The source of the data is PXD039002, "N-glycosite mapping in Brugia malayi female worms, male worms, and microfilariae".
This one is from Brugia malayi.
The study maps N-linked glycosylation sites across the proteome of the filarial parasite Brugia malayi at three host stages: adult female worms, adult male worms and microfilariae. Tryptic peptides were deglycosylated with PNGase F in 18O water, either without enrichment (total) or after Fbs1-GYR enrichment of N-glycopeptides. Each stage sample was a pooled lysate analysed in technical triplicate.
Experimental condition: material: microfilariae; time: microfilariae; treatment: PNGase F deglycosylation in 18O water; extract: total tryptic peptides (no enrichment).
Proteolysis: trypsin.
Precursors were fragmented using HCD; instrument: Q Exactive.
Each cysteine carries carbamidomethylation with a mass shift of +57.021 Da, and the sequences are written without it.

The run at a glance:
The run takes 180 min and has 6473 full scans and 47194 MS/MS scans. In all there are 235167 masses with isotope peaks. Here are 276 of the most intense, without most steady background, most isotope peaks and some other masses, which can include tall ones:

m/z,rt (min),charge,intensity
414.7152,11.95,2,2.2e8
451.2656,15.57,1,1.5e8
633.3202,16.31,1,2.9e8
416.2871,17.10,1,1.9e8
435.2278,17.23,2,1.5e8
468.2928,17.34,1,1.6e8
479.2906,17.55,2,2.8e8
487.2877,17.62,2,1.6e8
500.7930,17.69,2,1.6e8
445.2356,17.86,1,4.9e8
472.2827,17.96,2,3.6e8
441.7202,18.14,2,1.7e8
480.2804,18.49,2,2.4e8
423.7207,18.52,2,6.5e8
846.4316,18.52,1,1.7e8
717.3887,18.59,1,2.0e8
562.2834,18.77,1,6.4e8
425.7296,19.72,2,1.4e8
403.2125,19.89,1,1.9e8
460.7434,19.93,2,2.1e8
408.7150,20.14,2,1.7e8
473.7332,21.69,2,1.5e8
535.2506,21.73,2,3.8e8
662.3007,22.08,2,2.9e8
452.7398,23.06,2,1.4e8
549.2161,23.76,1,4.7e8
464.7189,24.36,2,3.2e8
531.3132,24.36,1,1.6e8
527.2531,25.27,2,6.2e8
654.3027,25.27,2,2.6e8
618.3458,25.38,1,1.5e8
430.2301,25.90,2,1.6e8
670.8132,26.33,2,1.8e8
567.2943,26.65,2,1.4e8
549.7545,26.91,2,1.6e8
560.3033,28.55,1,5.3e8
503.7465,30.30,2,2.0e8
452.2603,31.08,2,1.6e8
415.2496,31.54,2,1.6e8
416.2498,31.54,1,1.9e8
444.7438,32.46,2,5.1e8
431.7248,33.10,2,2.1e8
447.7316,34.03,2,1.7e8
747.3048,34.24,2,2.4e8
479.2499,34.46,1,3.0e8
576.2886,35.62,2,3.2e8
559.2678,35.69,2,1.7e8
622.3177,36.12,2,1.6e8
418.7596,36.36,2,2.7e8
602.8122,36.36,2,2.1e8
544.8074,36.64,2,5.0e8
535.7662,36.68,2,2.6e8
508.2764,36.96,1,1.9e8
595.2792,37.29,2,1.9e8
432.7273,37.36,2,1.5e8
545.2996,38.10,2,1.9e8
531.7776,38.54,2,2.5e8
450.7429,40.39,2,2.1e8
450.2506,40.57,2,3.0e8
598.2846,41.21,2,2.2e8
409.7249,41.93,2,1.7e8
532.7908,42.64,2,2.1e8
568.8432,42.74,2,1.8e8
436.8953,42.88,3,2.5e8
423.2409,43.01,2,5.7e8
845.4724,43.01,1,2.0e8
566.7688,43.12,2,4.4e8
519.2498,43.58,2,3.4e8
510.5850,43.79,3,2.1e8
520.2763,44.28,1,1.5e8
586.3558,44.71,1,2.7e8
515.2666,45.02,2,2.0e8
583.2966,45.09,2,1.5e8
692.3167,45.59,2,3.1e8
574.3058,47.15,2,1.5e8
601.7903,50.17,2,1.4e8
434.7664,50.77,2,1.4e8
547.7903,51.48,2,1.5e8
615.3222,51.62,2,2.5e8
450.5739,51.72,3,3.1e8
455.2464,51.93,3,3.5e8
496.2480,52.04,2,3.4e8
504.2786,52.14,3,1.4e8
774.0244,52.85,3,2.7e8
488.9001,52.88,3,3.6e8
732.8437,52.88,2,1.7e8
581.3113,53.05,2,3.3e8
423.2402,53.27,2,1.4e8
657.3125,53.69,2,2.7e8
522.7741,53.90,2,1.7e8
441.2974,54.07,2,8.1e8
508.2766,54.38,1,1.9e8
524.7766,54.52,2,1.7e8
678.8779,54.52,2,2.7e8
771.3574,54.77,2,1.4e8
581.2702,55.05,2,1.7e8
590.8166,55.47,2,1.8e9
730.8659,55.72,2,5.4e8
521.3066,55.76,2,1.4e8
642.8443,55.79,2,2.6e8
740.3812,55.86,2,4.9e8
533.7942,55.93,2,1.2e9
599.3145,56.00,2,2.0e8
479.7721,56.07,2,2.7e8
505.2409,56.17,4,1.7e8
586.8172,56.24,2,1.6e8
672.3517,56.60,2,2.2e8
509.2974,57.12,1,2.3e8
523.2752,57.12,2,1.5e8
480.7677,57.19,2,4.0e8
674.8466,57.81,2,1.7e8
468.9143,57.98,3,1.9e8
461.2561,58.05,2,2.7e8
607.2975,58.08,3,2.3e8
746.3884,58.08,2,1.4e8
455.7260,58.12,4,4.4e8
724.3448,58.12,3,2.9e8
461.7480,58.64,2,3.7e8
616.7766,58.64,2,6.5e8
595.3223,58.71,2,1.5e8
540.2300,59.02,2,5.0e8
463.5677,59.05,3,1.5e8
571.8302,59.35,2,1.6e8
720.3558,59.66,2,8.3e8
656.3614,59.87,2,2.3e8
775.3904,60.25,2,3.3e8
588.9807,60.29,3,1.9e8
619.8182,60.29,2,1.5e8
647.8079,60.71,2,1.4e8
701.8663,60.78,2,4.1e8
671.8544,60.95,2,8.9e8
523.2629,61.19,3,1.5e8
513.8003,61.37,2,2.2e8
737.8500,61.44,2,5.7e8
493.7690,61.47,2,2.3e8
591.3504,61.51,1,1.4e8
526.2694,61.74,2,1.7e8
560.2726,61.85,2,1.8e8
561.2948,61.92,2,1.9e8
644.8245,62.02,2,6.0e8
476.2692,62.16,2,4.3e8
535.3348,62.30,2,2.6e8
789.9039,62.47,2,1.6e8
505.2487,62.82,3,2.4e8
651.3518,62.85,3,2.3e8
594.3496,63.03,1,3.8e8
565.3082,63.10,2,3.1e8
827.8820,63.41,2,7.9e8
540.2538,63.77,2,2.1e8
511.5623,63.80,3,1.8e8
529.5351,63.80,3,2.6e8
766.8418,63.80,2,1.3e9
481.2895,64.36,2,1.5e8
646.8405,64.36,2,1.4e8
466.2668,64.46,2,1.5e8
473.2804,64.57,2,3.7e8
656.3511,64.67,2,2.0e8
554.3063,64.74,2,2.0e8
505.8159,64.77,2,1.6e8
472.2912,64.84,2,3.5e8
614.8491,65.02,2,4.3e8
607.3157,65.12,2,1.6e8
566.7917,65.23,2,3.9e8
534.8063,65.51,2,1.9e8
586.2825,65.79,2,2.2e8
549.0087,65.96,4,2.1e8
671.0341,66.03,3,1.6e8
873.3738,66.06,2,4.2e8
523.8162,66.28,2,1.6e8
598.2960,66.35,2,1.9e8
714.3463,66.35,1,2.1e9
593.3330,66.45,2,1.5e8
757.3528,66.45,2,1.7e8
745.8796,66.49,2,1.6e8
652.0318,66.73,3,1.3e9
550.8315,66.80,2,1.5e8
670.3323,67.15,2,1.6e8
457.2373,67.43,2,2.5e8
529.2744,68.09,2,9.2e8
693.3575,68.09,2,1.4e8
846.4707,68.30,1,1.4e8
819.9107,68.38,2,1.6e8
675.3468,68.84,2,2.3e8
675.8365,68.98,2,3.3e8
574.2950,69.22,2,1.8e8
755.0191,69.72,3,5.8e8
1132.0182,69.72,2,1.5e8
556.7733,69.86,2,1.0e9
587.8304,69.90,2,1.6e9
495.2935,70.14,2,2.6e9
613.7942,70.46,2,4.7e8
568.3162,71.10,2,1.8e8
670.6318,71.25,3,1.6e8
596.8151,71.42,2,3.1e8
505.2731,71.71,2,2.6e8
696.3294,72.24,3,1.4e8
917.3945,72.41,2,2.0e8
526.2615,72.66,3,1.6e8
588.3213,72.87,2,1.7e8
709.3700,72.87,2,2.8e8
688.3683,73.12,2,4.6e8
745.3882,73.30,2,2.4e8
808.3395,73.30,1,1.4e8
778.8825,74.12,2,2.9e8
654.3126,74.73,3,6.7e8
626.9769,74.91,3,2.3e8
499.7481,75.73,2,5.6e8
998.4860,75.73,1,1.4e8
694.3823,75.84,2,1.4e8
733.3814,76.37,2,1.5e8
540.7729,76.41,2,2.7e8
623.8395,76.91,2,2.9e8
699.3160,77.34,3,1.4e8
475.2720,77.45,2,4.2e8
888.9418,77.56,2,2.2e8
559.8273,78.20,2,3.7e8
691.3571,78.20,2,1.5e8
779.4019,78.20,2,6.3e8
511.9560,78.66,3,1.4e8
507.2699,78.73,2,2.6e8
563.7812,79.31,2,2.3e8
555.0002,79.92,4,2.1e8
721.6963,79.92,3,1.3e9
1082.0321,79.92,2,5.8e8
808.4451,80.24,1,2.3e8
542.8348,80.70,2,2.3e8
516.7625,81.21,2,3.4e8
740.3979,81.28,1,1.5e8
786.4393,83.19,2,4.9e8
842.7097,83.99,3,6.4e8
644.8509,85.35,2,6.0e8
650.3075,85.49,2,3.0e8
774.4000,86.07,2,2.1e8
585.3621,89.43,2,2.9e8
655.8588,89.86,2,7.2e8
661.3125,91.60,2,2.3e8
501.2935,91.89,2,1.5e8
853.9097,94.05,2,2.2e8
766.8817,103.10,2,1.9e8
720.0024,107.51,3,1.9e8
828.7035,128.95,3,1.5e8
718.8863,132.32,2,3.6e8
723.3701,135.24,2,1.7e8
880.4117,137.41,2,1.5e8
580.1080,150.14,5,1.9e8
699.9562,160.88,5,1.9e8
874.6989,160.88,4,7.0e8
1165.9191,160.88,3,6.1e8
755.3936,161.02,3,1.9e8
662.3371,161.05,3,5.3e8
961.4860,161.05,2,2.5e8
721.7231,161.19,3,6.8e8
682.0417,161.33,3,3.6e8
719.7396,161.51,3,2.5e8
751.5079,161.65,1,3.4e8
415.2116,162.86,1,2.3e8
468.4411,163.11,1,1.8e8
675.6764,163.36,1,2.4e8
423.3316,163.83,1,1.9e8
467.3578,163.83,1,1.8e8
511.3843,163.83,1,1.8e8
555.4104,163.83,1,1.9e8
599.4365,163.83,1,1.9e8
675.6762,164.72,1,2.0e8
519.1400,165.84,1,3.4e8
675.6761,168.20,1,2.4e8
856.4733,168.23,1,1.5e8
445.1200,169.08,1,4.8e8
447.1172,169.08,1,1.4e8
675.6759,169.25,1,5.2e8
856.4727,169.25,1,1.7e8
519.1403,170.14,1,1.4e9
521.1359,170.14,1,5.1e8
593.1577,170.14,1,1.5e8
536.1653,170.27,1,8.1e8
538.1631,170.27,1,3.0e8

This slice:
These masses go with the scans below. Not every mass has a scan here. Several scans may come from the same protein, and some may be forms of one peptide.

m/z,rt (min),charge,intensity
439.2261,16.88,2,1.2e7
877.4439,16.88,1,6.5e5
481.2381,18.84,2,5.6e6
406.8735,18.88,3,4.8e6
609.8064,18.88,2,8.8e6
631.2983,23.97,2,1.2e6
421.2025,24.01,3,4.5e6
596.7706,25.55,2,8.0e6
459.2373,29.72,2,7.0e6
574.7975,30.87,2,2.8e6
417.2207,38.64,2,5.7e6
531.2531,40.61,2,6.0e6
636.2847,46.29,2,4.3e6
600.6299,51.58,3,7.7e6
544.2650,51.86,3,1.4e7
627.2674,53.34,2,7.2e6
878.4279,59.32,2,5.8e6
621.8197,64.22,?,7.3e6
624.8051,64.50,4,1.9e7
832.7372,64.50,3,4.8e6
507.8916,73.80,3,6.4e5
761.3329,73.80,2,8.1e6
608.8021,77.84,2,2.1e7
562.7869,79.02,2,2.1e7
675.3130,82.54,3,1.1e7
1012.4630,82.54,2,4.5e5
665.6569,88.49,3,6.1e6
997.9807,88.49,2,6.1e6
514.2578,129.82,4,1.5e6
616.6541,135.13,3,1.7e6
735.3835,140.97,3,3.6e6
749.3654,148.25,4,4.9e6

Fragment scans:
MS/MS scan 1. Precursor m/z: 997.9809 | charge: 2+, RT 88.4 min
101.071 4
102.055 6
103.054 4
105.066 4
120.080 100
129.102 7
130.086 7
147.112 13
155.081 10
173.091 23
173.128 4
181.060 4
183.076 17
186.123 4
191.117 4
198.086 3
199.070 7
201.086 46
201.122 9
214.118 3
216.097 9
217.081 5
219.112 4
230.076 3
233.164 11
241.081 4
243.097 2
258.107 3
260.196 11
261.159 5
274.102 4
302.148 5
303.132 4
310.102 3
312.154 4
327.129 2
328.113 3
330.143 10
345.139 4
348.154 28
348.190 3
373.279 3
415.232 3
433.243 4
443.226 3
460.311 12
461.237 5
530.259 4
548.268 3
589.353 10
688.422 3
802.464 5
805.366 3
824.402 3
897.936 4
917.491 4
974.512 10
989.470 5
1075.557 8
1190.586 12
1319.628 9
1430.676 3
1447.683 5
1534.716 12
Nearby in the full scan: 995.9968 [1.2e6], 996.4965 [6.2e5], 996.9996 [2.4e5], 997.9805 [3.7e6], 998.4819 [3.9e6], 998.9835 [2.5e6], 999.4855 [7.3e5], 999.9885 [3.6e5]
Candidate peptides:
1. EAFLSQEDTGDNVESLIK (0.99)
Ion assignments: y_1 (147.112), y_2 (260.196), y_3 (373.279), y_4 (460.311), y_5 (589.353), y_6 (688.422), y_7 (802.464), y_8 (917.491), y_9 (974.512), y_10 (1075.557), y_11 (1190.586), y_12 (1319.628), y_13 (1447.683), y_14 (1534.716), y_15++ (824.402), y_16++ (897.936), b_2 (201.086), b_3 (348.154), b_4 (461.237), b_5 (548.268), b_7 (805.366), y_1-H2O (129.102), y_1-NH3 (130.086), b_2-H2O (183.076), b_3-H2O (330.143), b_4-H2O (443.226), b_5-H2O (530.259), a_1 (102.055), a_2 (173.091), a_4 (433.243), parent-NH3++ (989.470), int LS-CO (173.128), int NV-CO (186.123), int AF-CO (191.117), int SQ-H2O (198.086), int DT-H2O (199.070), int LS (201.122), int NV (214.118), int SQ (216.097), int DT (217.081), int AF (219.112), int DN (230.076), int FL-CO (233.164), int QE (258.107), int FL (261.159), int DTG (274.102), int SQE-H2O (327.129), int SQE (345.139), int FLS (348.190), Imm-Q (101.071), Imm-F (120.080)

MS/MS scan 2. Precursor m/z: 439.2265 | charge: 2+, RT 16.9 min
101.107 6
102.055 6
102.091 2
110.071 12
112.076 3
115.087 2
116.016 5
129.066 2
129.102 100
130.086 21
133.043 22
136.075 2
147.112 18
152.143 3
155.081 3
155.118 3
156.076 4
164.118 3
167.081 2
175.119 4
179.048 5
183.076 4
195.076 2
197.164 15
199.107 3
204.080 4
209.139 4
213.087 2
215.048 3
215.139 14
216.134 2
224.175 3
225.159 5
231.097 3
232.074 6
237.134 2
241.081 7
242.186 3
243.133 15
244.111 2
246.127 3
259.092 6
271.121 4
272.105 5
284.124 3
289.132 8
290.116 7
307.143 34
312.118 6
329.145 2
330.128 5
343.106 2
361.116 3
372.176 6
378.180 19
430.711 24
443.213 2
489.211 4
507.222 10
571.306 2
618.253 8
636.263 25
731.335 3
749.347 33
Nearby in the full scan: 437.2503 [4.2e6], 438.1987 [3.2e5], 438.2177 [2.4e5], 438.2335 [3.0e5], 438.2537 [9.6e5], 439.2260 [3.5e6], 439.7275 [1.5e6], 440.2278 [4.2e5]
Candidate peptides:
1. KLEEACK (0.99)
Ion assignments: y_1 (147.112), y_2 (307.143), y_3 (378.180), y_4 (507.222), y_5 (636.263), y_6 (749.347), b_2 (242.186), b_5 (571.306), b_6 (731.335), y_1-H2O (129.102), y_1-NH3 (130.086), y_2-H2O (289.132), y_2-NH3 (290.116), y_4-H2O (489.211), y_5-H2O (618.253), b_2-H2O (224.175), b_2-NH3 (225.159), a_1 (101.107), parent-NH3++ (430.711), int AC-CO (204.080), int LE-CO (215.139), int EE-CO (231.097), int AC (232.074), int EE-H2O (241.081), int LE (243.133), int EE (259.092), int EEA-H2O (312.118), int EEA (330.128), int EAC-H2O (343.106), int EAC (361.116), int LEE (372.176), int LEEA (443.213), Imm-E (102.055), Imm-C(cam) (133.043)

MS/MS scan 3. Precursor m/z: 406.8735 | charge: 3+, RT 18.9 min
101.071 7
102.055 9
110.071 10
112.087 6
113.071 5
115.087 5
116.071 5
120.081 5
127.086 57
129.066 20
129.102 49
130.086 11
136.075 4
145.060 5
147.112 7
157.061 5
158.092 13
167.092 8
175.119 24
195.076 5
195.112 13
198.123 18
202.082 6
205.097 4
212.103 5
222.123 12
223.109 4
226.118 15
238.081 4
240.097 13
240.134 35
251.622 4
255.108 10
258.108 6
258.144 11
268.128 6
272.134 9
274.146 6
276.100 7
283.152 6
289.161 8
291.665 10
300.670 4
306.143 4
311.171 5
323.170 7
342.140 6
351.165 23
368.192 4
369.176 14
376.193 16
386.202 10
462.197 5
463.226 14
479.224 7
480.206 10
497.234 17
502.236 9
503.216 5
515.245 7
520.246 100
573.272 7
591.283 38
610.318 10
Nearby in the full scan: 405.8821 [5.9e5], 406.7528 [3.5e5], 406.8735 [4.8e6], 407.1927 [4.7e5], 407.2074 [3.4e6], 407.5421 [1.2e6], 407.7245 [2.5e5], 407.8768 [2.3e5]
Candidate peptides:
1. EKEQIAGSSNR (0.99)
Ion assignments: y_1 (175.119), y_2 (289.161), y_3 (376.193), y_4 (463.226), y_5 (520.246), y_6 (591.283), b_2 (258.144), b_4 (515.245), y_1-NH3 (158.092), y_2-NH3 (272.134), y_4-H2O++ (223.109), y_5-H2O (502.236), y_5-NH3 (503.216), y_5-H2O++ (251.622), y_6-H2O (573.272), b_2-H2O (240.134), b_3-H2O (369.176), b_4-H2O (497.234), b_5-H2O (610.318), a_1 (102.055), int AG (129.066), int GS (145.060), int SN (202.082), int EQ-H2O (240.097), int EQ (258.108), int KEQ-H2O (368.192), int KEQ (386.202), Imm-Q (101.071), Imm-R-NH3 (112.087)

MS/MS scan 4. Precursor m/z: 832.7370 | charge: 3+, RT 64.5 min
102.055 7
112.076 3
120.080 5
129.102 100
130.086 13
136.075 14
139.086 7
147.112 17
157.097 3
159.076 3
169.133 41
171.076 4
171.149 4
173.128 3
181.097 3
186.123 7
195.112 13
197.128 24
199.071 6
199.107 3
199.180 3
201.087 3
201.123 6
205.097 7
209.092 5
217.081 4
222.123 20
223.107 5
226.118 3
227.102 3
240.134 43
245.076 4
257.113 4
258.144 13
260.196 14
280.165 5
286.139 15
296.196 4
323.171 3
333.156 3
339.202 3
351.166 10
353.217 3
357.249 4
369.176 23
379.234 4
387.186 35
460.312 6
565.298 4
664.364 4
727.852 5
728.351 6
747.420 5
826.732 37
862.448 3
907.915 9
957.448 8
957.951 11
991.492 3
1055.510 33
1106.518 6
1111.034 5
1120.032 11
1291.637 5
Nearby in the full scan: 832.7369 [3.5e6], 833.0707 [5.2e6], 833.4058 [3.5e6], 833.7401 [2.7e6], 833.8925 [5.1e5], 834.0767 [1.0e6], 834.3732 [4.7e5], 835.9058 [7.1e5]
Candidate peptides:
1. EKEPVVGSTDYGKDEDSAESLLK (0.99)
Ion assignments: y_1 (147.112), y_2 (260.196), y_4 (460.312), y_7 (747.420), y_8 (862.448), y_9 (991.492), y_10 (1106.518), y_12 (1291.637), y_13++ (727.852), y_17++ (907.915), y_18++ (957.448), y_20++ (1055.510), y_21++ (1120.032), b_2 (258.144), b_3 (387.186), y_1-H2O (129.102), y_1-NH3 (130.086), y_21-H2O++ (1111.034), b_2-H2O (240.134), b_3-H2O (369.176), b_5-H2O (565.298), b_6-H2O (664.364), a_1 (102.055), parent-H2O+++ (826.732), int VG (157.097), int SA (159.076), int PV-CO (169.133), int SL-CO (173.128), int GK (186.123), int PV (197.128), int TD-H2O (199.071), int EP-CO (199.107), int AE (201.087), int SL (201.123), int EP-H2O (209.092), int TD (217.081), int EP (227.102), int DE (245.076), int PVV (296.196), int PVVG (353.217), Imm-Y (136.075), y_13++ isotope (728.351), y_18++ isotope (957.951)

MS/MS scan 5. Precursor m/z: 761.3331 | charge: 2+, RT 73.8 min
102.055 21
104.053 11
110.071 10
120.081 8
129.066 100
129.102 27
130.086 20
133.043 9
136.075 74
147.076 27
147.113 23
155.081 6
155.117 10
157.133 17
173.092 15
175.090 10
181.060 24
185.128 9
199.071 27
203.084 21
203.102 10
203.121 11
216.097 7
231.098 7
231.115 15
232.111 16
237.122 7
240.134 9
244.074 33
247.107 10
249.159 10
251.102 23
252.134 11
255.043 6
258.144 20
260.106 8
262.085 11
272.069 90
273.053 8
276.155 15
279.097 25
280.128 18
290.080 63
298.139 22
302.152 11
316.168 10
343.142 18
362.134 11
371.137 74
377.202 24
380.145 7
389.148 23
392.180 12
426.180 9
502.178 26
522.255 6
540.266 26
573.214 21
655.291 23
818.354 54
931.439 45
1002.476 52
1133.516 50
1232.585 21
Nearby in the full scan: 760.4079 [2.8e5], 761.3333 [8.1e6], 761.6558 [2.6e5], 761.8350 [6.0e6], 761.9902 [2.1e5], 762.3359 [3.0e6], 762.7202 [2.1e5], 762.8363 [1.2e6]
Candidate peptides:
1. ECVMALYDYTEK (0.99)
Ion assignments: y_1 (147.113), y_2 (276.155), y_3 (377.202), y_4 (540.266), y_5 (655.291), y_6 (818.354), y_7 (931.439), y_8 (1002.476), y_9 (1133.516), y_10 (1232.585), b_2 (290.080), b_3 (389.148), y_1-H2O (129.102), y_1-NH3 (130.086), y_2-H2O (258.144), y_4-H2O (522.255), b_2-H2O (272.069), b_3-H2O (371.137), b_4-H2O (502.178), b_5-H2O (573.214), a_1 (102.055), a_2 (262.085), int AL-CO (157.133), int MA-CO (175.090), int AL (185.128), int MA (203.084), int TE-CO (203.102), int VM-CO (203.121), int TE (231.098), int VM (231.115), int CV-CO (232.111), int YD-CO (251.102), int CV (260.106), int YD (279.097), int VMA (302.152), int MAL (316.168), int DYT-H2O (362.134), int DYT (380.145), int LYD (392.180), Imm-M (104.053), Imm-C(cam) (133.043), Imm-Y (136.075)

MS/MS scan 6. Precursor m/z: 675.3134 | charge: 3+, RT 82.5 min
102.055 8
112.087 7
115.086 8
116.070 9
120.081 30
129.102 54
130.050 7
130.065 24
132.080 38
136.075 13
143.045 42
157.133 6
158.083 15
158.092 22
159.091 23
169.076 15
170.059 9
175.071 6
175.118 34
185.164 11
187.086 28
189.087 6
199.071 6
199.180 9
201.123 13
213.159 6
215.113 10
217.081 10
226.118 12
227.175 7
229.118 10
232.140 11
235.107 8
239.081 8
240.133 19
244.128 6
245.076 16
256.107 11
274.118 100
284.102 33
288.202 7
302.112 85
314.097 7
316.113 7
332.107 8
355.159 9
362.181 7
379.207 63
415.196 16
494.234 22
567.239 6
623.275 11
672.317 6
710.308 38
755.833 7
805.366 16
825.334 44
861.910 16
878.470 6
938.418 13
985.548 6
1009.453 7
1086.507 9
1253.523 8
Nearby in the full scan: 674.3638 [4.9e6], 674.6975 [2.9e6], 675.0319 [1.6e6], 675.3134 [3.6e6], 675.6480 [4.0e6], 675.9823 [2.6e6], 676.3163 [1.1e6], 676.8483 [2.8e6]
Candidate peptides:
1. DWIVEKDEALDSEDFGR (0.99)
Ion assignments: y_1 (175.118), y_2 (232.140), y_3 (379.207), y_4 (494.234), y_5 (623.275), y_6 (710.308), y_7 (825.334), y_8 (938.418), y_9 (1009.453), y_11 (1253.523), y_13++ (755.833), y_14++ (805.366), y_15++ (861.910), b_2 (302.112), b_3 (415.196), b_9 (1086.507), y_1-NH3 (158.092), y_2-NH3 (215.113), y_3-NH3 (362.181), b_2-H2O (284.102), a_2 (274.118), int IV-CO (185.164), int SE-CO (189.087), int SE-H2O (199.071), int VE-CO (201.123), int IV (213.159), int SE (217.081), int VE (229.118), int KD (244.128), int DE (245.076), int DSE-H2O (314.097), int DEA (316.113), int DSE (332.107), Imm-E (102.055), Imm-R-NH3 (112.087), Imm-F (120.081), Imm-W (159.091)

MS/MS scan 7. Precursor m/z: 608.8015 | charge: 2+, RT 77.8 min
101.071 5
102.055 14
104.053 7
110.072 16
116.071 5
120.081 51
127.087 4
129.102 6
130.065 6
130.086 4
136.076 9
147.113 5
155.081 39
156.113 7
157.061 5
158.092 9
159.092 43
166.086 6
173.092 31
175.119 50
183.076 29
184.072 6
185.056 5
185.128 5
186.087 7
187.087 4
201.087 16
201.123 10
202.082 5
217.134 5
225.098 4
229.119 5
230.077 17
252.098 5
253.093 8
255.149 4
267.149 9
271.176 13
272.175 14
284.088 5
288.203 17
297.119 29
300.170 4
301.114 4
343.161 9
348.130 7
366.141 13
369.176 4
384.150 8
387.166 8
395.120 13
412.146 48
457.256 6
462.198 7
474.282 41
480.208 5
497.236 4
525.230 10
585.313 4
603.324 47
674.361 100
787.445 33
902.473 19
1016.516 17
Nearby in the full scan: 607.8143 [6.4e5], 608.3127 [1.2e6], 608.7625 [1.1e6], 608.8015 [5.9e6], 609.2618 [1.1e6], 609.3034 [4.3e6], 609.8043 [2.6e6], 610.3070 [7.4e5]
Candidate peptides:
1. EANDLAEWIR (0.99)
Ion assignments: y_1 (175.119), y_2 (288.203), y_3 (474.282), y_4 (603.324), y_5 (674.361), y_6 (787.445), y_7 (902.473), y_8 (1016.516), b_2 (201.087), y_1-NH3 (158.092), y_2-NH3 (271.176), y_3-NH3 (457.256), y_4-H2O (585.313), b_2-H2O (183.076), b_3-H2O (297.119), b_4-H2O (412.146), b_5-H2O (525.230), a_1 (102.055), a_2 (173.092), int LA (185.128), int AN (186.087), int DL-CO (201.123), int ND-CO (202.082), int DL (229.119), int ND (230.077), int WI-CO (272.175), int WI (300.170), int AND (301.114), int NDL (343.161), int AEW (387.166), Imm-W (159.092)

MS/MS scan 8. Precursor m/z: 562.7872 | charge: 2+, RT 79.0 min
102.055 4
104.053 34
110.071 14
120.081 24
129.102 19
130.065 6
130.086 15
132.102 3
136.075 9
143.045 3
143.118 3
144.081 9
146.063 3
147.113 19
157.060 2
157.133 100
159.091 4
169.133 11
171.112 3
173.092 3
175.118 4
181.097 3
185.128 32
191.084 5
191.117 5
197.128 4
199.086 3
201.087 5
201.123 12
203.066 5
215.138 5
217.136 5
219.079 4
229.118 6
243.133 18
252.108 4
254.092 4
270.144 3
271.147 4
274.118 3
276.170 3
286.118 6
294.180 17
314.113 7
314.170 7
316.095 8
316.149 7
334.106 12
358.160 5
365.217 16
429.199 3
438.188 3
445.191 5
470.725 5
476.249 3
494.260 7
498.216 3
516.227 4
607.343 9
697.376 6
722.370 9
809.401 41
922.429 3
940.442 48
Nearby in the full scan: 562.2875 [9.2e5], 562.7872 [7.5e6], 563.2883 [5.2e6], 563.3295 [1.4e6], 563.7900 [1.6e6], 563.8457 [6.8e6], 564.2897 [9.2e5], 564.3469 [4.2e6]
Candidate peptides:
1. ALMSDLEAFK (0.99)
Ion assignments: y_1 (147.113), y_2 (294.180), y_3 (365.217), y_4 (494.260), y_5 (607.343), y_6 (722.370), y_7 (809.401), y_8 (940.442), y_8++ (470.725), b_2 (185.128), y_1-H2O (129.102), y_1-NH3 (130.086), y_2-H2O (276.170), y_4-H2O (476.249), y_8-H2O (922.429), a_2 (157.133), int EA-CO (173.092), int MS-CO (191.084), int EA (201.087), int DL-CO (201.123), int SD (203.066), int LE-CO (215.138), int MS (219.079), int DL (229.118), int LE (243.133), int LEA (314.170), int MSD-H2O (316.095), int SDL (316.149), int MSD (334.106), int DLE (358.160), int DLEA (429.199), int SDLE (445.191), Imm-E (102.055), Imm-M (104.053), Imm-F (120.081)

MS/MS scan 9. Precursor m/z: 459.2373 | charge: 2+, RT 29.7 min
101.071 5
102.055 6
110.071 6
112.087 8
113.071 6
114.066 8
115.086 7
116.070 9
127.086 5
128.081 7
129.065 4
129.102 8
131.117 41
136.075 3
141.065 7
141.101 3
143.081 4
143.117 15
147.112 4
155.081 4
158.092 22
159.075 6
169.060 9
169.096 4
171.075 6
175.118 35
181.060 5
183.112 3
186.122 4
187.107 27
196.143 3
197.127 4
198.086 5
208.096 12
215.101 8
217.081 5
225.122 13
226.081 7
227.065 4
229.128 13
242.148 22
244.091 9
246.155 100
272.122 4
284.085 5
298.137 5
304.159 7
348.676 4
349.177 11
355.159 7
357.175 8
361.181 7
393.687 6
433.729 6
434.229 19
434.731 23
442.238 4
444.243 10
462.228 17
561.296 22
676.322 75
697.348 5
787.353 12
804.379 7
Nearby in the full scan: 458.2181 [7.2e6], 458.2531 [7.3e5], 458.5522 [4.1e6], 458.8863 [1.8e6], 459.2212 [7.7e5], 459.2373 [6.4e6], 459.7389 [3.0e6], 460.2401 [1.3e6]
Candidate peptides:
1. LQDVTDAR (0.99)
Ion assignments: y_1 (175.118), y_2 (246.155), y_3 (361.181), y_4 (462.228), y_5 (561.296), y_6 (676.322), y_7 (804.379), b_2 (242.148), b_3 (357.175), y_1-NH3 (158.092), y_2-NH3 (229.128), y_7-NH3 (787.353), y_7-H2O++ (393.687), b_2-NH3 (225.122), int DV-CO (187.107), int DV (215.101), int TD (217.081), int QD (244.091), Imm-Q (101.071), Imm-R-NH3 (112.087)

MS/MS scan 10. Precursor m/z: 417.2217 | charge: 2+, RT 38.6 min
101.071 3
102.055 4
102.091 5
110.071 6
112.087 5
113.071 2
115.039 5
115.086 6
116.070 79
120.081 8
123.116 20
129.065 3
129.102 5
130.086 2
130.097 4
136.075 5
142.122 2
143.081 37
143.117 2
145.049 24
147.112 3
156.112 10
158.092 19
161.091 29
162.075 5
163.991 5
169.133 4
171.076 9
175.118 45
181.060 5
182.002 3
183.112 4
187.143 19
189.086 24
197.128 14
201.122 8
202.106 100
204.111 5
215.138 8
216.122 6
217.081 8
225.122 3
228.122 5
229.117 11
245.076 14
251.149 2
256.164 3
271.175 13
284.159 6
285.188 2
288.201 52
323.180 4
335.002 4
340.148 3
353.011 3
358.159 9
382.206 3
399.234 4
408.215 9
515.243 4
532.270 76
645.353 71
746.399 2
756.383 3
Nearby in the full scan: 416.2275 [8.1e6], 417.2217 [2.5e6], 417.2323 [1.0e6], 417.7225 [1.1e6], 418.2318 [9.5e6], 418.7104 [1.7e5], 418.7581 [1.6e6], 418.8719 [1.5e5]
Candidate peptides:
1. STIDELR (0.85)
Ion assignments: y_1 (175.118), y_2 (288.201), y_4 (532.270), y_5 (645.353), y_5++ (323.180), y_6 (746.399), b_2 (189.086), y_1-NH3 (158.092), y_2-NH3 (271.175), y_3-H2O (399.234), y_4-NH3 (515.243), b_2-H2O (171.076), b_3-H2O (284.159), a_2 (161.091), parent-H2O++ (408.215), int TI-CO (187.143), int TI-H2O (197.128), int ID-CO (201.122), int TI (215.138), int DE-CO (217.081), int ID (229.117), int DE (245.076), int IDE-H2O (340.148), int IDE (358.159), Imm-E (102.055), Imm-R-NH3 (112.087)

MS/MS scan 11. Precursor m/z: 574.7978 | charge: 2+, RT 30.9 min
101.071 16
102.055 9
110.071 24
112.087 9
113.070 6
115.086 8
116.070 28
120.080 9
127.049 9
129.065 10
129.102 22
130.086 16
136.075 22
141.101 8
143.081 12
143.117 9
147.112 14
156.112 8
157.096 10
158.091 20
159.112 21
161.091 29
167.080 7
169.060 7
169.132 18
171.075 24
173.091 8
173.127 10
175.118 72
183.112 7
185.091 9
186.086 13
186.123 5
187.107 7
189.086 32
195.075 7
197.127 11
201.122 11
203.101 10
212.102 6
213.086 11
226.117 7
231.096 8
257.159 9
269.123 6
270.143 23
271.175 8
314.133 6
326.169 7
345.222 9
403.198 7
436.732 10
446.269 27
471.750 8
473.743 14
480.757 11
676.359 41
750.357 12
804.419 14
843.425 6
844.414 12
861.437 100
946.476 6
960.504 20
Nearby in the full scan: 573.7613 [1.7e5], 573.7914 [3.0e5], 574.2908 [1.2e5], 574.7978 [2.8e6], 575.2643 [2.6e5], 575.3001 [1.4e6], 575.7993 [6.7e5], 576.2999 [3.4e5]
Candidate peptides:
1. TSVGQTETAVR (0.99)
Ion assignments: y_1 (175.118), y_3 (345.222), y_4 (446.269), y_6 (676.359), y_7 (804.419), y_8 (861.437), y_9 (960.504), y_9++ (480.757), b_2 (189.086), y_1-NH3 (158.091), y_2-NH3 (257.159), y_8-H2O (843.425), y_8-NH3 (844.414), y_9-H2O++ (471.750), b_2-H2O (171.075), b_3-H2O (270.143), a_2 (161.091), int VG-CO (129.102), int VG (157.096), int SV-CO (159.112), int TA (173.091), int GQ (186.086), int SV (187.107), int TE-CO (203.101), int TE-H2O (213.086), int TE (231.096), Imm-Q (101.071), Imm-E (102.055), Imm-R-NH3 (112.087)

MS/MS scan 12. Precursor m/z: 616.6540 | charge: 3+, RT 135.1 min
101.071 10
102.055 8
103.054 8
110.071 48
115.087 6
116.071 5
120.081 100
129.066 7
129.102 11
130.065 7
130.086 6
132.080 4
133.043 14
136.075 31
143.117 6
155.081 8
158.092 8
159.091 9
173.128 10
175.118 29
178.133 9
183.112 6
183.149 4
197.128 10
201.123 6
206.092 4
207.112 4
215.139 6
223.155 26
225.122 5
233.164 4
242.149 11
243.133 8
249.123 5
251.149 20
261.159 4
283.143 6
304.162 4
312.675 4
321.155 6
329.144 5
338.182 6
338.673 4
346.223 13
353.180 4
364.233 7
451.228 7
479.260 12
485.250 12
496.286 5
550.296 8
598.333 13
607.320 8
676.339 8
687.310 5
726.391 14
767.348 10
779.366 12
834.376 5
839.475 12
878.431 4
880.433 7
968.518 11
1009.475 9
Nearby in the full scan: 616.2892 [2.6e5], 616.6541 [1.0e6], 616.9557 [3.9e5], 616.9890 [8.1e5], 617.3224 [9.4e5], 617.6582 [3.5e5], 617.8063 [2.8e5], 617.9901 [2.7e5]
Candidate peptides:
1. HILDQCLELQLFYR (0.99)
Ion assignments: y_1 (175.118), y_2 (338.182), y_3 (485.250), y_4 (598.333), y_5 (726.391), y_6 (839.475), y_7 (968.518), b_2 (251.149), b_3 (364.233), b_4 (479.260), b_5 (607.320), b_5++ (304.162), b_6 (767.348), b_7 (880.433), b_8 (1009.475), y_1-NH3 (158.092), y_2-NH3 (321.155), y_10-H2O++ (676.339), b_3-H2O (346.223), a_2 (223.155), int LE-CO (215.139), int LE-H2O (225.122), int LF-CO (233.164), int LQ (242.149), int LE (243.133), int LF (261.159), Imm-Q (101.071), Imm-E (102.055), Imm-H (110.071), Imm-F (120.081), Imm-C(cam) (133.043), Imm-Y (136.075)

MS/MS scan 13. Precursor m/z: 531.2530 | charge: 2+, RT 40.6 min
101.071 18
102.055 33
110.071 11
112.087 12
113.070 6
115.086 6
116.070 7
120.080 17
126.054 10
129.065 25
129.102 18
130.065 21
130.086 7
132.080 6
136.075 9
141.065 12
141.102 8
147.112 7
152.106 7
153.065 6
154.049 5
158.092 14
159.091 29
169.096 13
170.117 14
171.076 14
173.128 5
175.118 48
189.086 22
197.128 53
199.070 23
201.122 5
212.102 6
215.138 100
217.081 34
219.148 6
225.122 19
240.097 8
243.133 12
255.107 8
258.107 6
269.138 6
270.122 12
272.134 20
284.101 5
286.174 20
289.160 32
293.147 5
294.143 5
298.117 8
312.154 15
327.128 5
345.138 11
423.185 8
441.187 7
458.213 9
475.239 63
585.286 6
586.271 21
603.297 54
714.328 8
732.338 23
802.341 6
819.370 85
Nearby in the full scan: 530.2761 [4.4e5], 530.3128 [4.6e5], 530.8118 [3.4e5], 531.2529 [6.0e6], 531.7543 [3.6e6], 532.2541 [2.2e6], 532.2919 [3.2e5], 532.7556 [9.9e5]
Candidate peptides:
1. ELSEQWNR (0.99)
Ion assignments: y_1 (175.118), y_2 (289.160), y_3 (475.239), y_4 (603.297), y_5 (732.338), y_6 (819.370), b_2 (243.133), y_1-NH3 (158.092), y_2-NH3 (272.134), y_3-NH3 (458.213), y_4-H2O (585.286), y_4-NH3 (586.271), y_5-H2O (714.328), y_6-NH3 (802.341), b_2-H2O (225.122), b_3-H2O (312.154), a_1 (102.055), a_2 (215.138), int LS-CO (173.128), int SE-CO (189.086), int SE-H2O (199.070), int LS (201.122), int SE (217.081), int EQ-H2O (240.097), int EQ (258.107), int SEQ-H2O (327.128), int SEQ (345.138), Imm-Q (101.071), Imm-R-NH3 (112.087), Imm-W (159.091)

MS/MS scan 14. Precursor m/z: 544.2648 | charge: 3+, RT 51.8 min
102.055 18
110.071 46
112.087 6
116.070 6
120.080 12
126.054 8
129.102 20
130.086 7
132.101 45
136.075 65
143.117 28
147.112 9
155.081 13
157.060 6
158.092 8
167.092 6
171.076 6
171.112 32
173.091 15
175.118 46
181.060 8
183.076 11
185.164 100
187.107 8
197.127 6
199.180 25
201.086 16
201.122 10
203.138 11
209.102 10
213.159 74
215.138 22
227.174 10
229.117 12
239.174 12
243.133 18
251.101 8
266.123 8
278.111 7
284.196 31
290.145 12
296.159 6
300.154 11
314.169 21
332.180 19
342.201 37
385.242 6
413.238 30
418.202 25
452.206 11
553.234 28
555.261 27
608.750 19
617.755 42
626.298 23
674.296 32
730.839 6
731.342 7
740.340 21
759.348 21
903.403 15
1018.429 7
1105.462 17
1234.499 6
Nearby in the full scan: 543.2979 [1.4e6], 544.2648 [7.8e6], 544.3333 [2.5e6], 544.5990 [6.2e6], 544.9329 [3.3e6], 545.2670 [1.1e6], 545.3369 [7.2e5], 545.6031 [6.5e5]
Candidate peptides:
1. LGLLESDYNAHQDR (0.99)
Ion assignments: y_1 (175.118), y_2 (290.145), y_3 (418.202), y_4 (555.261), y_5 (626.298), y_6 (740.340), y_7 (903.403), y_7++ (452.206), y_8 (1018.429), y_9 (1105.462), y_9++ (553.234), y_10 (1234.499), y_10++ (617.755), y_11++ (674.296), y_12++ (730.839), y_13++ (759.348), b_2 (171.112), b_3 (284.196), y_1-NH3 (158.092), y_10-H2O++ (608.750), a_2 (143.117), int LL-CO (199.180), int AH (209.102), int LE-CO (215.138), int LL (227.174), int LE (243.133), int HQ (266.123), int YN (278.111), int GLLE (413.238), Imm-E (102.055), Imm-H (110.071), Imm-R-NH3 (112.087), Imm-Y (136.075), y_12++ isotope (731.342)

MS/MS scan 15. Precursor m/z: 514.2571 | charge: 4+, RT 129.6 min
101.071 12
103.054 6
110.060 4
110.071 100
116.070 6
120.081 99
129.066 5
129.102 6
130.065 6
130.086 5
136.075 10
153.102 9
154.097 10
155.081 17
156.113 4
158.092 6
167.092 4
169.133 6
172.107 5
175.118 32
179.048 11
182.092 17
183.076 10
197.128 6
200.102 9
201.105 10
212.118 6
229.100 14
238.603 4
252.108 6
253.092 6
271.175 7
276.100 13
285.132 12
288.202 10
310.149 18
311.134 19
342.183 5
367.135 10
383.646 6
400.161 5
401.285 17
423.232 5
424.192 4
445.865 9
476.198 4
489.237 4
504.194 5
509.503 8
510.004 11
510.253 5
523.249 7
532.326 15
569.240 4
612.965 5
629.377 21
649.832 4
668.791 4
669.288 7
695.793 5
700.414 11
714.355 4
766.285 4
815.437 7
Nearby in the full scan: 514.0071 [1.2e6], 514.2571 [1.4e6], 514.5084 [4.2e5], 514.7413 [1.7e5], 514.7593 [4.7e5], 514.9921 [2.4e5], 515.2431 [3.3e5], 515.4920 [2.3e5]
Candidate peptides:
1. QAQIFHDGGHFDAPMILR isolated at M+1 (0.99)
Ion assignments: y_1 (175.118), y_2 (288.202), y_3 (401.285), y_4 (532.326), y_5 (629.377), y_6 (700.414), y_7 (815.437), y_13+++ (489.237), b_2 (200.102), y_1-NH3 (158.092), y_2-NH3 (271.175), b_2-H2O (182.092), b_2-NH3 (183.076), b_3-H2O (310.149), b_3-NH3 (311.134), b_4-H2O (423.232), b_12-NH3++ (668.791), a_1 (101.071), a_2 (172.107), parent-H2O++++ (509.503), int PM-CO (201.105), int PM (229.100), int GGH (252.108), int HD (253.092), int FH (285.132), int PMI (342.183), int HDGG (367.135), int FHD (400.161), Imm-H (110.071), Imm-F (120.081), b_12-NH3++ isotope (669.288)

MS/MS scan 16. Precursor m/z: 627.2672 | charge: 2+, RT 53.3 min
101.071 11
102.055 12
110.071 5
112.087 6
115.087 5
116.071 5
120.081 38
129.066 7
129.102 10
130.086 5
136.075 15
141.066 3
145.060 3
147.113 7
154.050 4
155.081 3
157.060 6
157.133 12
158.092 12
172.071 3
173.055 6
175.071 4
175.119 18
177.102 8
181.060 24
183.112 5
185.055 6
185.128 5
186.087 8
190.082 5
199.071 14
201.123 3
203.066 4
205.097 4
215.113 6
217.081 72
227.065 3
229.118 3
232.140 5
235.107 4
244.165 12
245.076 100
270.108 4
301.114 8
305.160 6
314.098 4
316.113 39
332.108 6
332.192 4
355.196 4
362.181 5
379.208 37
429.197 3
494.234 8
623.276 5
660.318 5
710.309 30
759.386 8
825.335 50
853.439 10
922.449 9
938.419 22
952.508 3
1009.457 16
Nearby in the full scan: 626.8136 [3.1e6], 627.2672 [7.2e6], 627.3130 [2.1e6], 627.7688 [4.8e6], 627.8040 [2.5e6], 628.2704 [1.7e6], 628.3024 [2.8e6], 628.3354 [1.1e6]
Relative to scan 6, this peptide measures about 770.40 Da lighter. The peaks in common include that scan's y_2, y_3, y_4, y_5, y_6, y_7, y_8 and y_9. Shifted by that mass: scan 6's b_9 to 316.113 (b_3 here).
Candidate peptides:
1. DEALDSEDFGR (0.99)
Ion assignments: y_1 (175.119), y_2 (232.140), y_3 (379.208), y_4 (494.234), y_5 (623.276), y_6 (710.309), y_7 (825.335), y_8 (938.419), y_9 (1009.457), b_2 (245.076), b_3 (316.113), b_4 (429.197), y_1-NH3 (158.092), y_2-NH3 (215.113), y_3-NH3 (362.181), b_2-H2O (227.065), a_2 (217.081), int AL-CO (157.133), int DS-CO (175.071), int FG-CO (177.102), int DS-H2O (185.055), int AL (185.128), int LD-CO (201.123), int DS (203.066), int FG (205.097), int LD (229.118), int DSE-H2O (314.098), int DSE (332.108), Imm-E (102.055), Imm-R-NH3 (112.087), Imm-F (120.081)
Probable second peptide in the scan: DGQVSSSLFGQK (2+, m/z 626.81): y_1 (147.113), b_2 (173.055), b_3 (301.114), y_3 (332.192), y_8 (853.439), y_9 (952.508)

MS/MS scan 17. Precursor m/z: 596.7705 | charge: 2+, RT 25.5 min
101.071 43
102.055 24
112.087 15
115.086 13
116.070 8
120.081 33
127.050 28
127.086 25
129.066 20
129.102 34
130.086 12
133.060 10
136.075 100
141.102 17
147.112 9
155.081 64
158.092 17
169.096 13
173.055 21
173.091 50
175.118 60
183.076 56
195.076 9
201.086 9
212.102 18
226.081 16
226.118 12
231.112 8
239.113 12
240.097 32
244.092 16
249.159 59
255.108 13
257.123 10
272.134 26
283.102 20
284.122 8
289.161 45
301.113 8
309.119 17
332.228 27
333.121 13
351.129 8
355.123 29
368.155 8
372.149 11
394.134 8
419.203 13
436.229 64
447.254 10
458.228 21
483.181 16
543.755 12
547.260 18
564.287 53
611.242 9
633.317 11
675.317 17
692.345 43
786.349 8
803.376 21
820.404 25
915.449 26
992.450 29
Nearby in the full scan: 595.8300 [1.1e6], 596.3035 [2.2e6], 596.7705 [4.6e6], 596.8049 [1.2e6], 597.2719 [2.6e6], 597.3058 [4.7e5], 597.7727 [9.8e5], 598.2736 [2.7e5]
Candidate peptides:
1. EAGDQQQFNR (0.99)
Ion assignments: y_1 (175.118), y_2 (289.161), y_3 (436.229), y_4 (564.287), y_5 (692.345), y_6 (820.404), y_8 (992.450), b_2 (201.086), y_1-NH3 (158.092), y_2-NH3 (272.134), y_3-NH3 (419.203), y_4-NH3 (547.260), y_5-NH3 (675.317), y_6-NH3 (803.376), b_2-H2O (183.076), b_3-H2O (240.097), b_4-H2O (355.123), b_5-H2O (483.181), b_6-H2O (611.242), a_1 (102.055), a_2 (173.091), int AG (129.066), int GD (173.055), int DQ (244.092), int QQ (257.123), int GDQ (301.113), int DQQ (372.149), Imm-Q (101.071), Imm-R-NH3 (112.087), Imm-F (120.081)

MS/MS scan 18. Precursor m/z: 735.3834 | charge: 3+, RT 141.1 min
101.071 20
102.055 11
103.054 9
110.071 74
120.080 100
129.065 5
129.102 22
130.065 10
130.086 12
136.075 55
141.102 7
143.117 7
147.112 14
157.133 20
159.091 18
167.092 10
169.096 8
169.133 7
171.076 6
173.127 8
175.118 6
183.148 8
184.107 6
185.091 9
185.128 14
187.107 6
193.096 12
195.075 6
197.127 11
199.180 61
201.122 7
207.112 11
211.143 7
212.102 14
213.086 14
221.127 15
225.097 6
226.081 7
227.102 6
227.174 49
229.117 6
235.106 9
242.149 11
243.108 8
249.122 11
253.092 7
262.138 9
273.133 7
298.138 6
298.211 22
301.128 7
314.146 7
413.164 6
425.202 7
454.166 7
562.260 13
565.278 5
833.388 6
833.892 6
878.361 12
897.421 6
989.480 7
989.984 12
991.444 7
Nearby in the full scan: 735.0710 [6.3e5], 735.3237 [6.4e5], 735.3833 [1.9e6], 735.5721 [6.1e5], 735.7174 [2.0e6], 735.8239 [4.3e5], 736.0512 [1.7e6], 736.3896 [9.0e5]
Candidate peptides:
1. ILALQTFANQLINSDHYDK (0.99)
Ion assignments: y_1 (147.112), y_2 (262.138), y_3 (425.202), y_4 (562.260), y_7 (878.361), y_8 (991.444), y_14++ (833.388), y_15++ (897.421), y_17++ (989.480), b_2 (227.174), b_3 (298.211), y_1-H2O (129.102), y_1-NH3 (130.086), a_2 (199.180), int LA-CO (157.133), int LA (185.128), int TF-CO (221.127), int DH-CO (225.097), int LQ (242.149), int NQ (243.108), int TF (249.122), int DH (253.092), int HY-CO (273.133), int HY (301.128), int ANQ (314.146), int NSDH (454.166), Imm-Q (101.071), Imm-H (110.071), Imm-F (120.080), Imm-Y (136.075), y_14++ isotope (833.892), y_17++ isotope (989.984)

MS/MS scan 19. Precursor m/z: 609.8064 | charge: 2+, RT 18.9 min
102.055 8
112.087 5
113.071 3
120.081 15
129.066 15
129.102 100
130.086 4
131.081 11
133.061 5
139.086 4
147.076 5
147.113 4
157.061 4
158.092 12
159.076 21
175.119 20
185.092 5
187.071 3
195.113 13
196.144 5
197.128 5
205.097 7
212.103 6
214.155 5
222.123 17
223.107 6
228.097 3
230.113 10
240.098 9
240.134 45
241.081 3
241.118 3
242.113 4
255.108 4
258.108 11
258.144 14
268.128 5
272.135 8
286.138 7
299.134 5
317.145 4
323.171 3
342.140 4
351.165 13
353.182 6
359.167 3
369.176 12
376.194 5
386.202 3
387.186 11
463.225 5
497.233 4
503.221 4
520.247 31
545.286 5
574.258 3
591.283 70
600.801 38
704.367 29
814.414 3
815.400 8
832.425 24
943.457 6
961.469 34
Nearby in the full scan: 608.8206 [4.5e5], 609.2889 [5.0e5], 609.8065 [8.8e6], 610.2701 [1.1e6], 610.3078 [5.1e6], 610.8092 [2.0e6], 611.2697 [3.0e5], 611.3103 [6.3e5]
Same neutral mass as scan 3, at another charge and at about the same time. Shared peaks include that scan's b_2, y_1, y_3, y_4, y_5 and y_6.
Candidate peptides:
1. EKEQIAGSSNR (0.99)
Ion assignments: y_1 (175.119), y_3 (376.194), y_4 (463.225), y_5 (520.247), y_6 (591.283), y_7 (704.367), y_8 (832.425), y_9 (961.469), y_10++ (545.286), b_2 (258.144), b_3 (387.186), y_1-NH3 (158.092), y_2-NH3 (272.135), y_3-NH3 (359.167), y_5-NH3 (503.221), y_6-NH3 (574.258), y_8-H2O (814.414), y_8-NH3 (815.400), y_9-H2O (943.457), b_2-H2O (240.134), b_2-NH3 (241.118), b_3-H2O (369.176), b_4-H2O (497.233), a_1 (102.055), parent-H2O++ (600.801), int AG (129.066), int EQ-CO (230.113), int EQ-H2O (240.098), int EQ (258.108), int KEQ (386.202), Imm-R-NH3 (112.087)

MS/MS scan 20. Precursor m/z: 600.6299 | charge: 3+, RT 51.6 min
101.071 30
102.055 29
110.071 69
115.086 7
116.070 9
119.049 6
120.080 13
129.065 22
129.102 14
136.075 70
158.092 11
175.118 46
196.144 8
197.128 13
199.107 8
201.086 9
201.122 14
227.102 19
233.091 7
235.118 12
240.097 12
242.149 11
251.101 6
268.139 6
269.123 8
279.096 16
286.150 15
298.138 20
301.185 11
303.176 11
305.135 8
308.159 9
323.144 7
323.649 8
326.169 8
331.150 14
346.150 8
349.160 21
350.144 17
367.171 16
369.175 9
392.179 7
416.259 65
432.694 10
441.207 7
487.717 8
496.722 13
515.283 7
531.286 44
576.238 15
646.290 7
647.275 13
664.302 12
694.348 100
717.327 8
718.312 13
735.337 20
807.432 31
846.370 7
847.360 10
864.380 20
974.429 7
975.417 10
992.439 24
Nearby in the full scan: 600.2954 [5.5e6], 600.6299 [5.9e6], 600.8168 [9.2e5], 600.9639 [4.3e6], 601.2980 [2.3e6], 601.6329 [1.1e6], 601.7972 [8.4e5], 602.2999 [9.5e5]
Candidate peptides:
1. QTHPEAAEQIYDLQR isolated at M+1 (0.99)
Ion assignments: y_1 (175.118), y_2 (303.176), y_3 (416.259), y_4 (531.286), y_5 (694.348), y_6 (807.432), b_3 (367.171), b_6 (664.302), b_7 (735.337), b_8 (864.380), b_8++ (432.694), b_9 (992.439), b_9++ (496.722), y_1-NH3 (158.092), y_2-NH3 (286.150), b_3-H2O (349.160), b_3-NH3 (350.144), b_5-NH3 (576.238), b_6-H2O (646.290), b_6-NH3 (647.275), b_6-H2O++ (323.649), b_7-H2O (717.327), b_7-NH3 (718.312), b_8-H2O (846.370), b_8-NH3 (847.360), b_9-H2O (974.429), b_9-NH3 (975.417), b_9-H2O++ (487.717), a_1 (101.071), int PE-CO (199.107), int EA (201.086), int PE (227.102), int HP (235.118), int QI (242.149), int YD-CO (251.101), int YD (279.096), int PEA (298.138), int PEAA (369.175), int IYD (392.179), Imm-E (102.055), Imm-H (110.071), Imm-Y (136.075)

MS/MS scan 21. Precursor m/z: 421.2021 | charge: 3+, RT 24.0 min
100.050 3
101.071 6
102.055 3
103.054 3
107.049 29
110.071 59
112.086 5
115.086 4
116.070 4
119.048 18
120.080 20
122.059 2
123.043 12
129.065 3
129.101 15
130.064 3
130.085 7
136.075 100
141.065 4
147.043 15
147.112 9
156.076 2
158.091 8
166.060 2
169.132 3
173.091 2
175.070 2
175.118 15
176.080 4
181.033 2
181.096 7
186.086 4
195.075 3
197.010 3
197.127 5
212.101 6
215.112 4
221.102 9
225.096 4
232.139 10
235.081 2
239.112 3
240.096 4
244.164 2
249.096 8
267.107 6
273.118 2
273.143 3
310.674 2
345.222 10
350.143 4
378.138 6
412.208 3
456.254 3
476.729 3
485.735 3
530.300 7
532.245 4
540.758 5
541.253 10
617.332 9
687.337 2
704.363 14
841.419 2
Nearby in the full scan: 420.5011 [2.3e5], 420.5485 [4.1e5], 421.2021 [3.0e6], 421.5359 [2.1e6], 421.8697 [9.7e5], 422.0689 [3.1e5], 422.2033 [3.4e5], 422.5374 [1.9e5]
Candidate peptides:
1. YQEHSSGQLGR (0.99)
Ion assignments: y_1 (175.118), y_2 (232.139), y_3 (345.222), y_5 (530.300), y_6 (617.332), y_7 (704.363), y_8 (841.419), y_9++ (485.735), y_1-NH3 (158.091), y_2-NH3 (215.112), y_4-NH3 (456.254), y_7-NH3 (687.337), y_8-H2O++ (412.208), y_9-H2O++ (476.729), y_10-H2O++ (540.758), y_10-NH3++ (541.253), int SS (175.070), int GQ (186.086), int HS (225.096), int EH-CO (239.112), int EH-H2O (249.096), int EH (267.107), int SGQ (273.118), Imm-Q (101.071), Imm-E (102.055), Imm-H (110.071), Imm-R-NH3 (112.086), Imm-Y (136.075)

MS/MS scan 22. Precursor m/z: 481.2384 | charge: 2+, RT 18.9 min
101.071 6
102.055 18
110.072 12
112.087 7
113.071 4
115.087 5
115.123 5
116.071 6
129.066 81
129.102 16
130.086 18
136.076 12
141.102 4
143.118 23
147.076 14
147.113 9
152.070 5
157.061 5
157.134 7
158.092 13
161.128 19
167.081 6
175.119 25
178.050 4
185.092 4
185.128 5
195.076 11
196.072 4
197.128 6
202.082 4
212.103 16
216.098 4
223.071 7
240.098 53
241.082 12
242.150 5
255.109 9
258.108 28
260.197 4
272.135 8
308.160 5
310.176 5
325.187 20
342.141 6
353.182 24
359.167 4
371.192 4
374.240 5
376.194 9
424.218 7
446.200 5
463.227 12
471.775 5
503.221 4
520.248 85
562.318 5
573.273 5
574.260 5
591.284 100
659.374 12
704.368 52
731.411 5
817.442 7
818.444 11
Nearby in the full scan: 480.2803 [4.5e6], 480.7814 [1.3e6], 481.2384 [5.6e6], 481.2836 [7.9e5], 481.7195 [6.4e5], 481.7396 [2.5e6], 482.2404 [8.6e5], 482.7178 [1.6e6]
Compared with scan 19, this peptide measures about 257.14 Da lighter. Recurring here: that scan's y_1, y_3, y_4, y_5, y_6 and y_7.
Candidate peptides:
1. EQIAGSSNR (0.99)
Ion assignments: y_1 (175.119), y_3 (376.194), y_4 (463.227), y_5 (520.248), y_6 (591.284), y_7 (704.368), b_2 (258.108), b_3 (371.192), y_1-NH3 (158.092), y_2-NH3 (272.135), y_3-NH3 (359.167), y_4-NH3 (446.200), y_5-NH3 (503.221), y_6-H2O (573.273), y_6-NH3 (574.260), b_2-H2O (240.098), b_2-NH3 (241.082), b_3-H2O (353.182), b_4-H2O (424.218), a_1 (102.055), int AG (129.066), int IA-CO (157.134), int IA (185.128), int SN (202.082), int AGS (216.098), int QI (242.150), Imm-Q (101.071), Imm-R-NH3 (112.087)

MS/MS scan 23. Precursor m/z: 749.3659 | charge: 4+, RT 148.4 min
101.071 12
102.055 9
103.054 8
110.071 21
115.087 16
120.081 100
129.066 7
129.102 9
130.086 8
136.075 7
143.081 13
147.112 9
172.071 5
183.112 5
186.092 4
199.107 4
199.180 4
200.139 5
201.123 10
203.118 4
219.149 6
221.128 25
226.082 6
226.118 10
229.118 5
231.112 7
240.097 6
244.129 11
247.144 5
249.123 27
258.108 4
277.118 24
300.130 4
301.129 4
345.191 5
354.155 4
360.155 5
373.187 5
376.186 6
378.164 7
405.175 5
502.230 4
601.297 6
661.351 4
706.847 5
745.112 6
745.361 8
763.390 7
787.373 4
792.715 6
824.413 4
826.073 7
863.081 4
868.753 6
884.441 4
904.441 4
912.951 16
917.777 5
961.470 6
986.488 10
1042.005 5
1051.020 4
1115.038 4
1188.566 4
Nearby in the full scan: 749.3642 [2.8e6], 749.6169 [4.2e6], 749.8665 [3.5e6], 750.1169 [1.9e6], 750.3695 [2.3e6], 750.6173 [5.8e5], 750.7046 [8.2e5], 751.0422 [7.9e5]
Candidate peptides:
1. AATFEVFEQFGNQLLNSHHYASENIK (0.99)
Ion assignments: y_1 (147.112), y_6 (661.351), y_7 (824.413), y_8 (961.470), y_12++ (706.847), y_13++ (763.390), y_15++ (884.441), y_16++ (912.951), y_17++ (986.488), y_19++ (1115.038), y_20++ (1188.566), y_20+++ (792.715), y_22+++ (868.753), y_23+++ (917.777), b_2 (143.081), b_3 (244.129), y_1-H2O (129.102), y_1-NH3 (130.086), y_16-NH3++ (904.441), y_18-NH3++ (1042.005), b_3-H2O (226.118), b_4-H2O (373.187), b_5-H2O (502.230), b_6-H2O (601.297), a_2 (115.087), parent-NH3++++ (745.112), int GN (172.071), int EV-CO (201.123), int VF-CO (219.149), int TF-CO (221.128), int EV (229.118), int TF-H2O (231.112), int EQ-H2O (240.097), int VF (247.144), int TF (249.123), int EQ (258.108), int FE (277.118), int GNQ (300.130), int HY (301.129), int TFE-H2O (360.155), int FEV (376.186), int TFE (378.164), int FEQ (405.175), Imm-Q (101.071), Imm-E (102.055), Imm-H (110.071), Imm-F (120.081), Imm-Y (136.075), parent-NH3++++ isotope (745.361)

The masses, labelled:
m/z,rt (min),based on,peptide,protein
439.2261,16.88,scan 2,KLEEACK,Bma-spc-1
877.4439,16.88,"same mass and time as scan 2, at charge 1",KLEEACK,Bma-spc-1
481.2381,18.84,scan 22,EQIAGSSNR,Bma-spc-1
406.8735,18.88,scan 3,EKEQIAGSSNR,Bma-spc-1
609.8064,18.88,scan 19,EKEQIAGSSNR,Bma-spc-1
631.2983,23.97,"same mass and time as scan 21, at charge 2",YQEHSSGQLGR,Bma-spc-1
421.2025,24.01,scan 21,YQEHSSGQLGR,Bma-spc-1
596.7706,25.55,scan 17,EAGDQQQFNR,Bma-spc-1
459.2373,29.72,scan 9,LQDVTDAR,Bma-spc-1
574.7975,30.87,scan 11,TSVGQTETAVR,Bma-spc-1
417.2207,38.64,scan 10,STIDELR,Bma-spc-1
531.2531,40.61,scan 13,ELSEQWNR,Bma-spc-1
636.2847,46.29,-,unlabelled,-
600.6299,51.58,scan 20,QTHPEAAEQIYDLQR isolated at M+1,Bma-spc-1
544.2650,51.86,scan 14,LGLLESDYNAHQDR,Bma-spc-1
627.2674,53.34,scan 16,DEALDSEDFGR,Bma-spc-1
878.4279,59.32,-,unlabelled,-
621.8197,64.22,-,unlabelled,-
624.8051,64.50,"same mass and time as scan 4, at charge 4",EKEPVVGSTDYGKDEDSAESLLK,Bma-spc-1
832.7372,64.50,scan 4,EKEPVVGSTDYGKDEDSAESLLK,Bma-spc-1
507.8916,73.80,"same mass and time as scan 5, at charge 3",ECVMALYDYTEK,Bma-spc-1
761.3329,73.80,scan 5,ECVMALYDYTEK,Bma-spc-1
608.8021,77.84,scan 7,EANDLAEWIR,Bma-spc-1
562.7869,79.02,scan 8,ALMSDLEAFK,Bma-spc-1
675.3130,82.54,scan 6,DWIVEKDEALDSEDFGR,Bma-spc-1
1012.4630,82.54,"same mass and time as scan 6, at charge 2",DWIVEKDEALDSEDFGR,Bma-spc-1
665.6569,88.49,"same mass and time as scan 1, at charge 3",EAFLSQEDTGDNVESLIK,Bma-spc-1
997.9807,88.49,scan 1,EAFLSQEDTGDNVESLIK,Bma-spc-1
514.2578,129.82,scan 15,QAQIFHDGGHFDAPMILR isolated at M+1,Bma-spc-1
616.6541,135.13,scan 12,HILDQCLELQLFYR,Bma-spc-1
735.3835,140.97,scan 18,ILALQTFANQLINSDHYDK,Bma-spc-1
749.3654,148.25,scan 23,AATFEVFEQFGNQLLNSHHYASENIK,Bma-spc-1

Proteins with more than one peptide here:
- Scans 1, 2, 3, 4, 5, 6, 7, 8, 9, 10, 11, 12, 13, 14, 15, 16, 17, 18, 19, 20, 21, 22 and 23: 22 peptides of BMA-SPC-1 (Bma-spc-1, A0A0H5S2L4). These scans cover residues 693-702, 737-750, 757-774, 819-829, 925-947, 951-967, 975-997, 1081-1087, 1094-1103, 1153-1163, 1207-1223, 1261-1283, 1352-1377, 1380-1387, 1399-1412, 1425-1442 and 1458-1476 of its 2424 residues.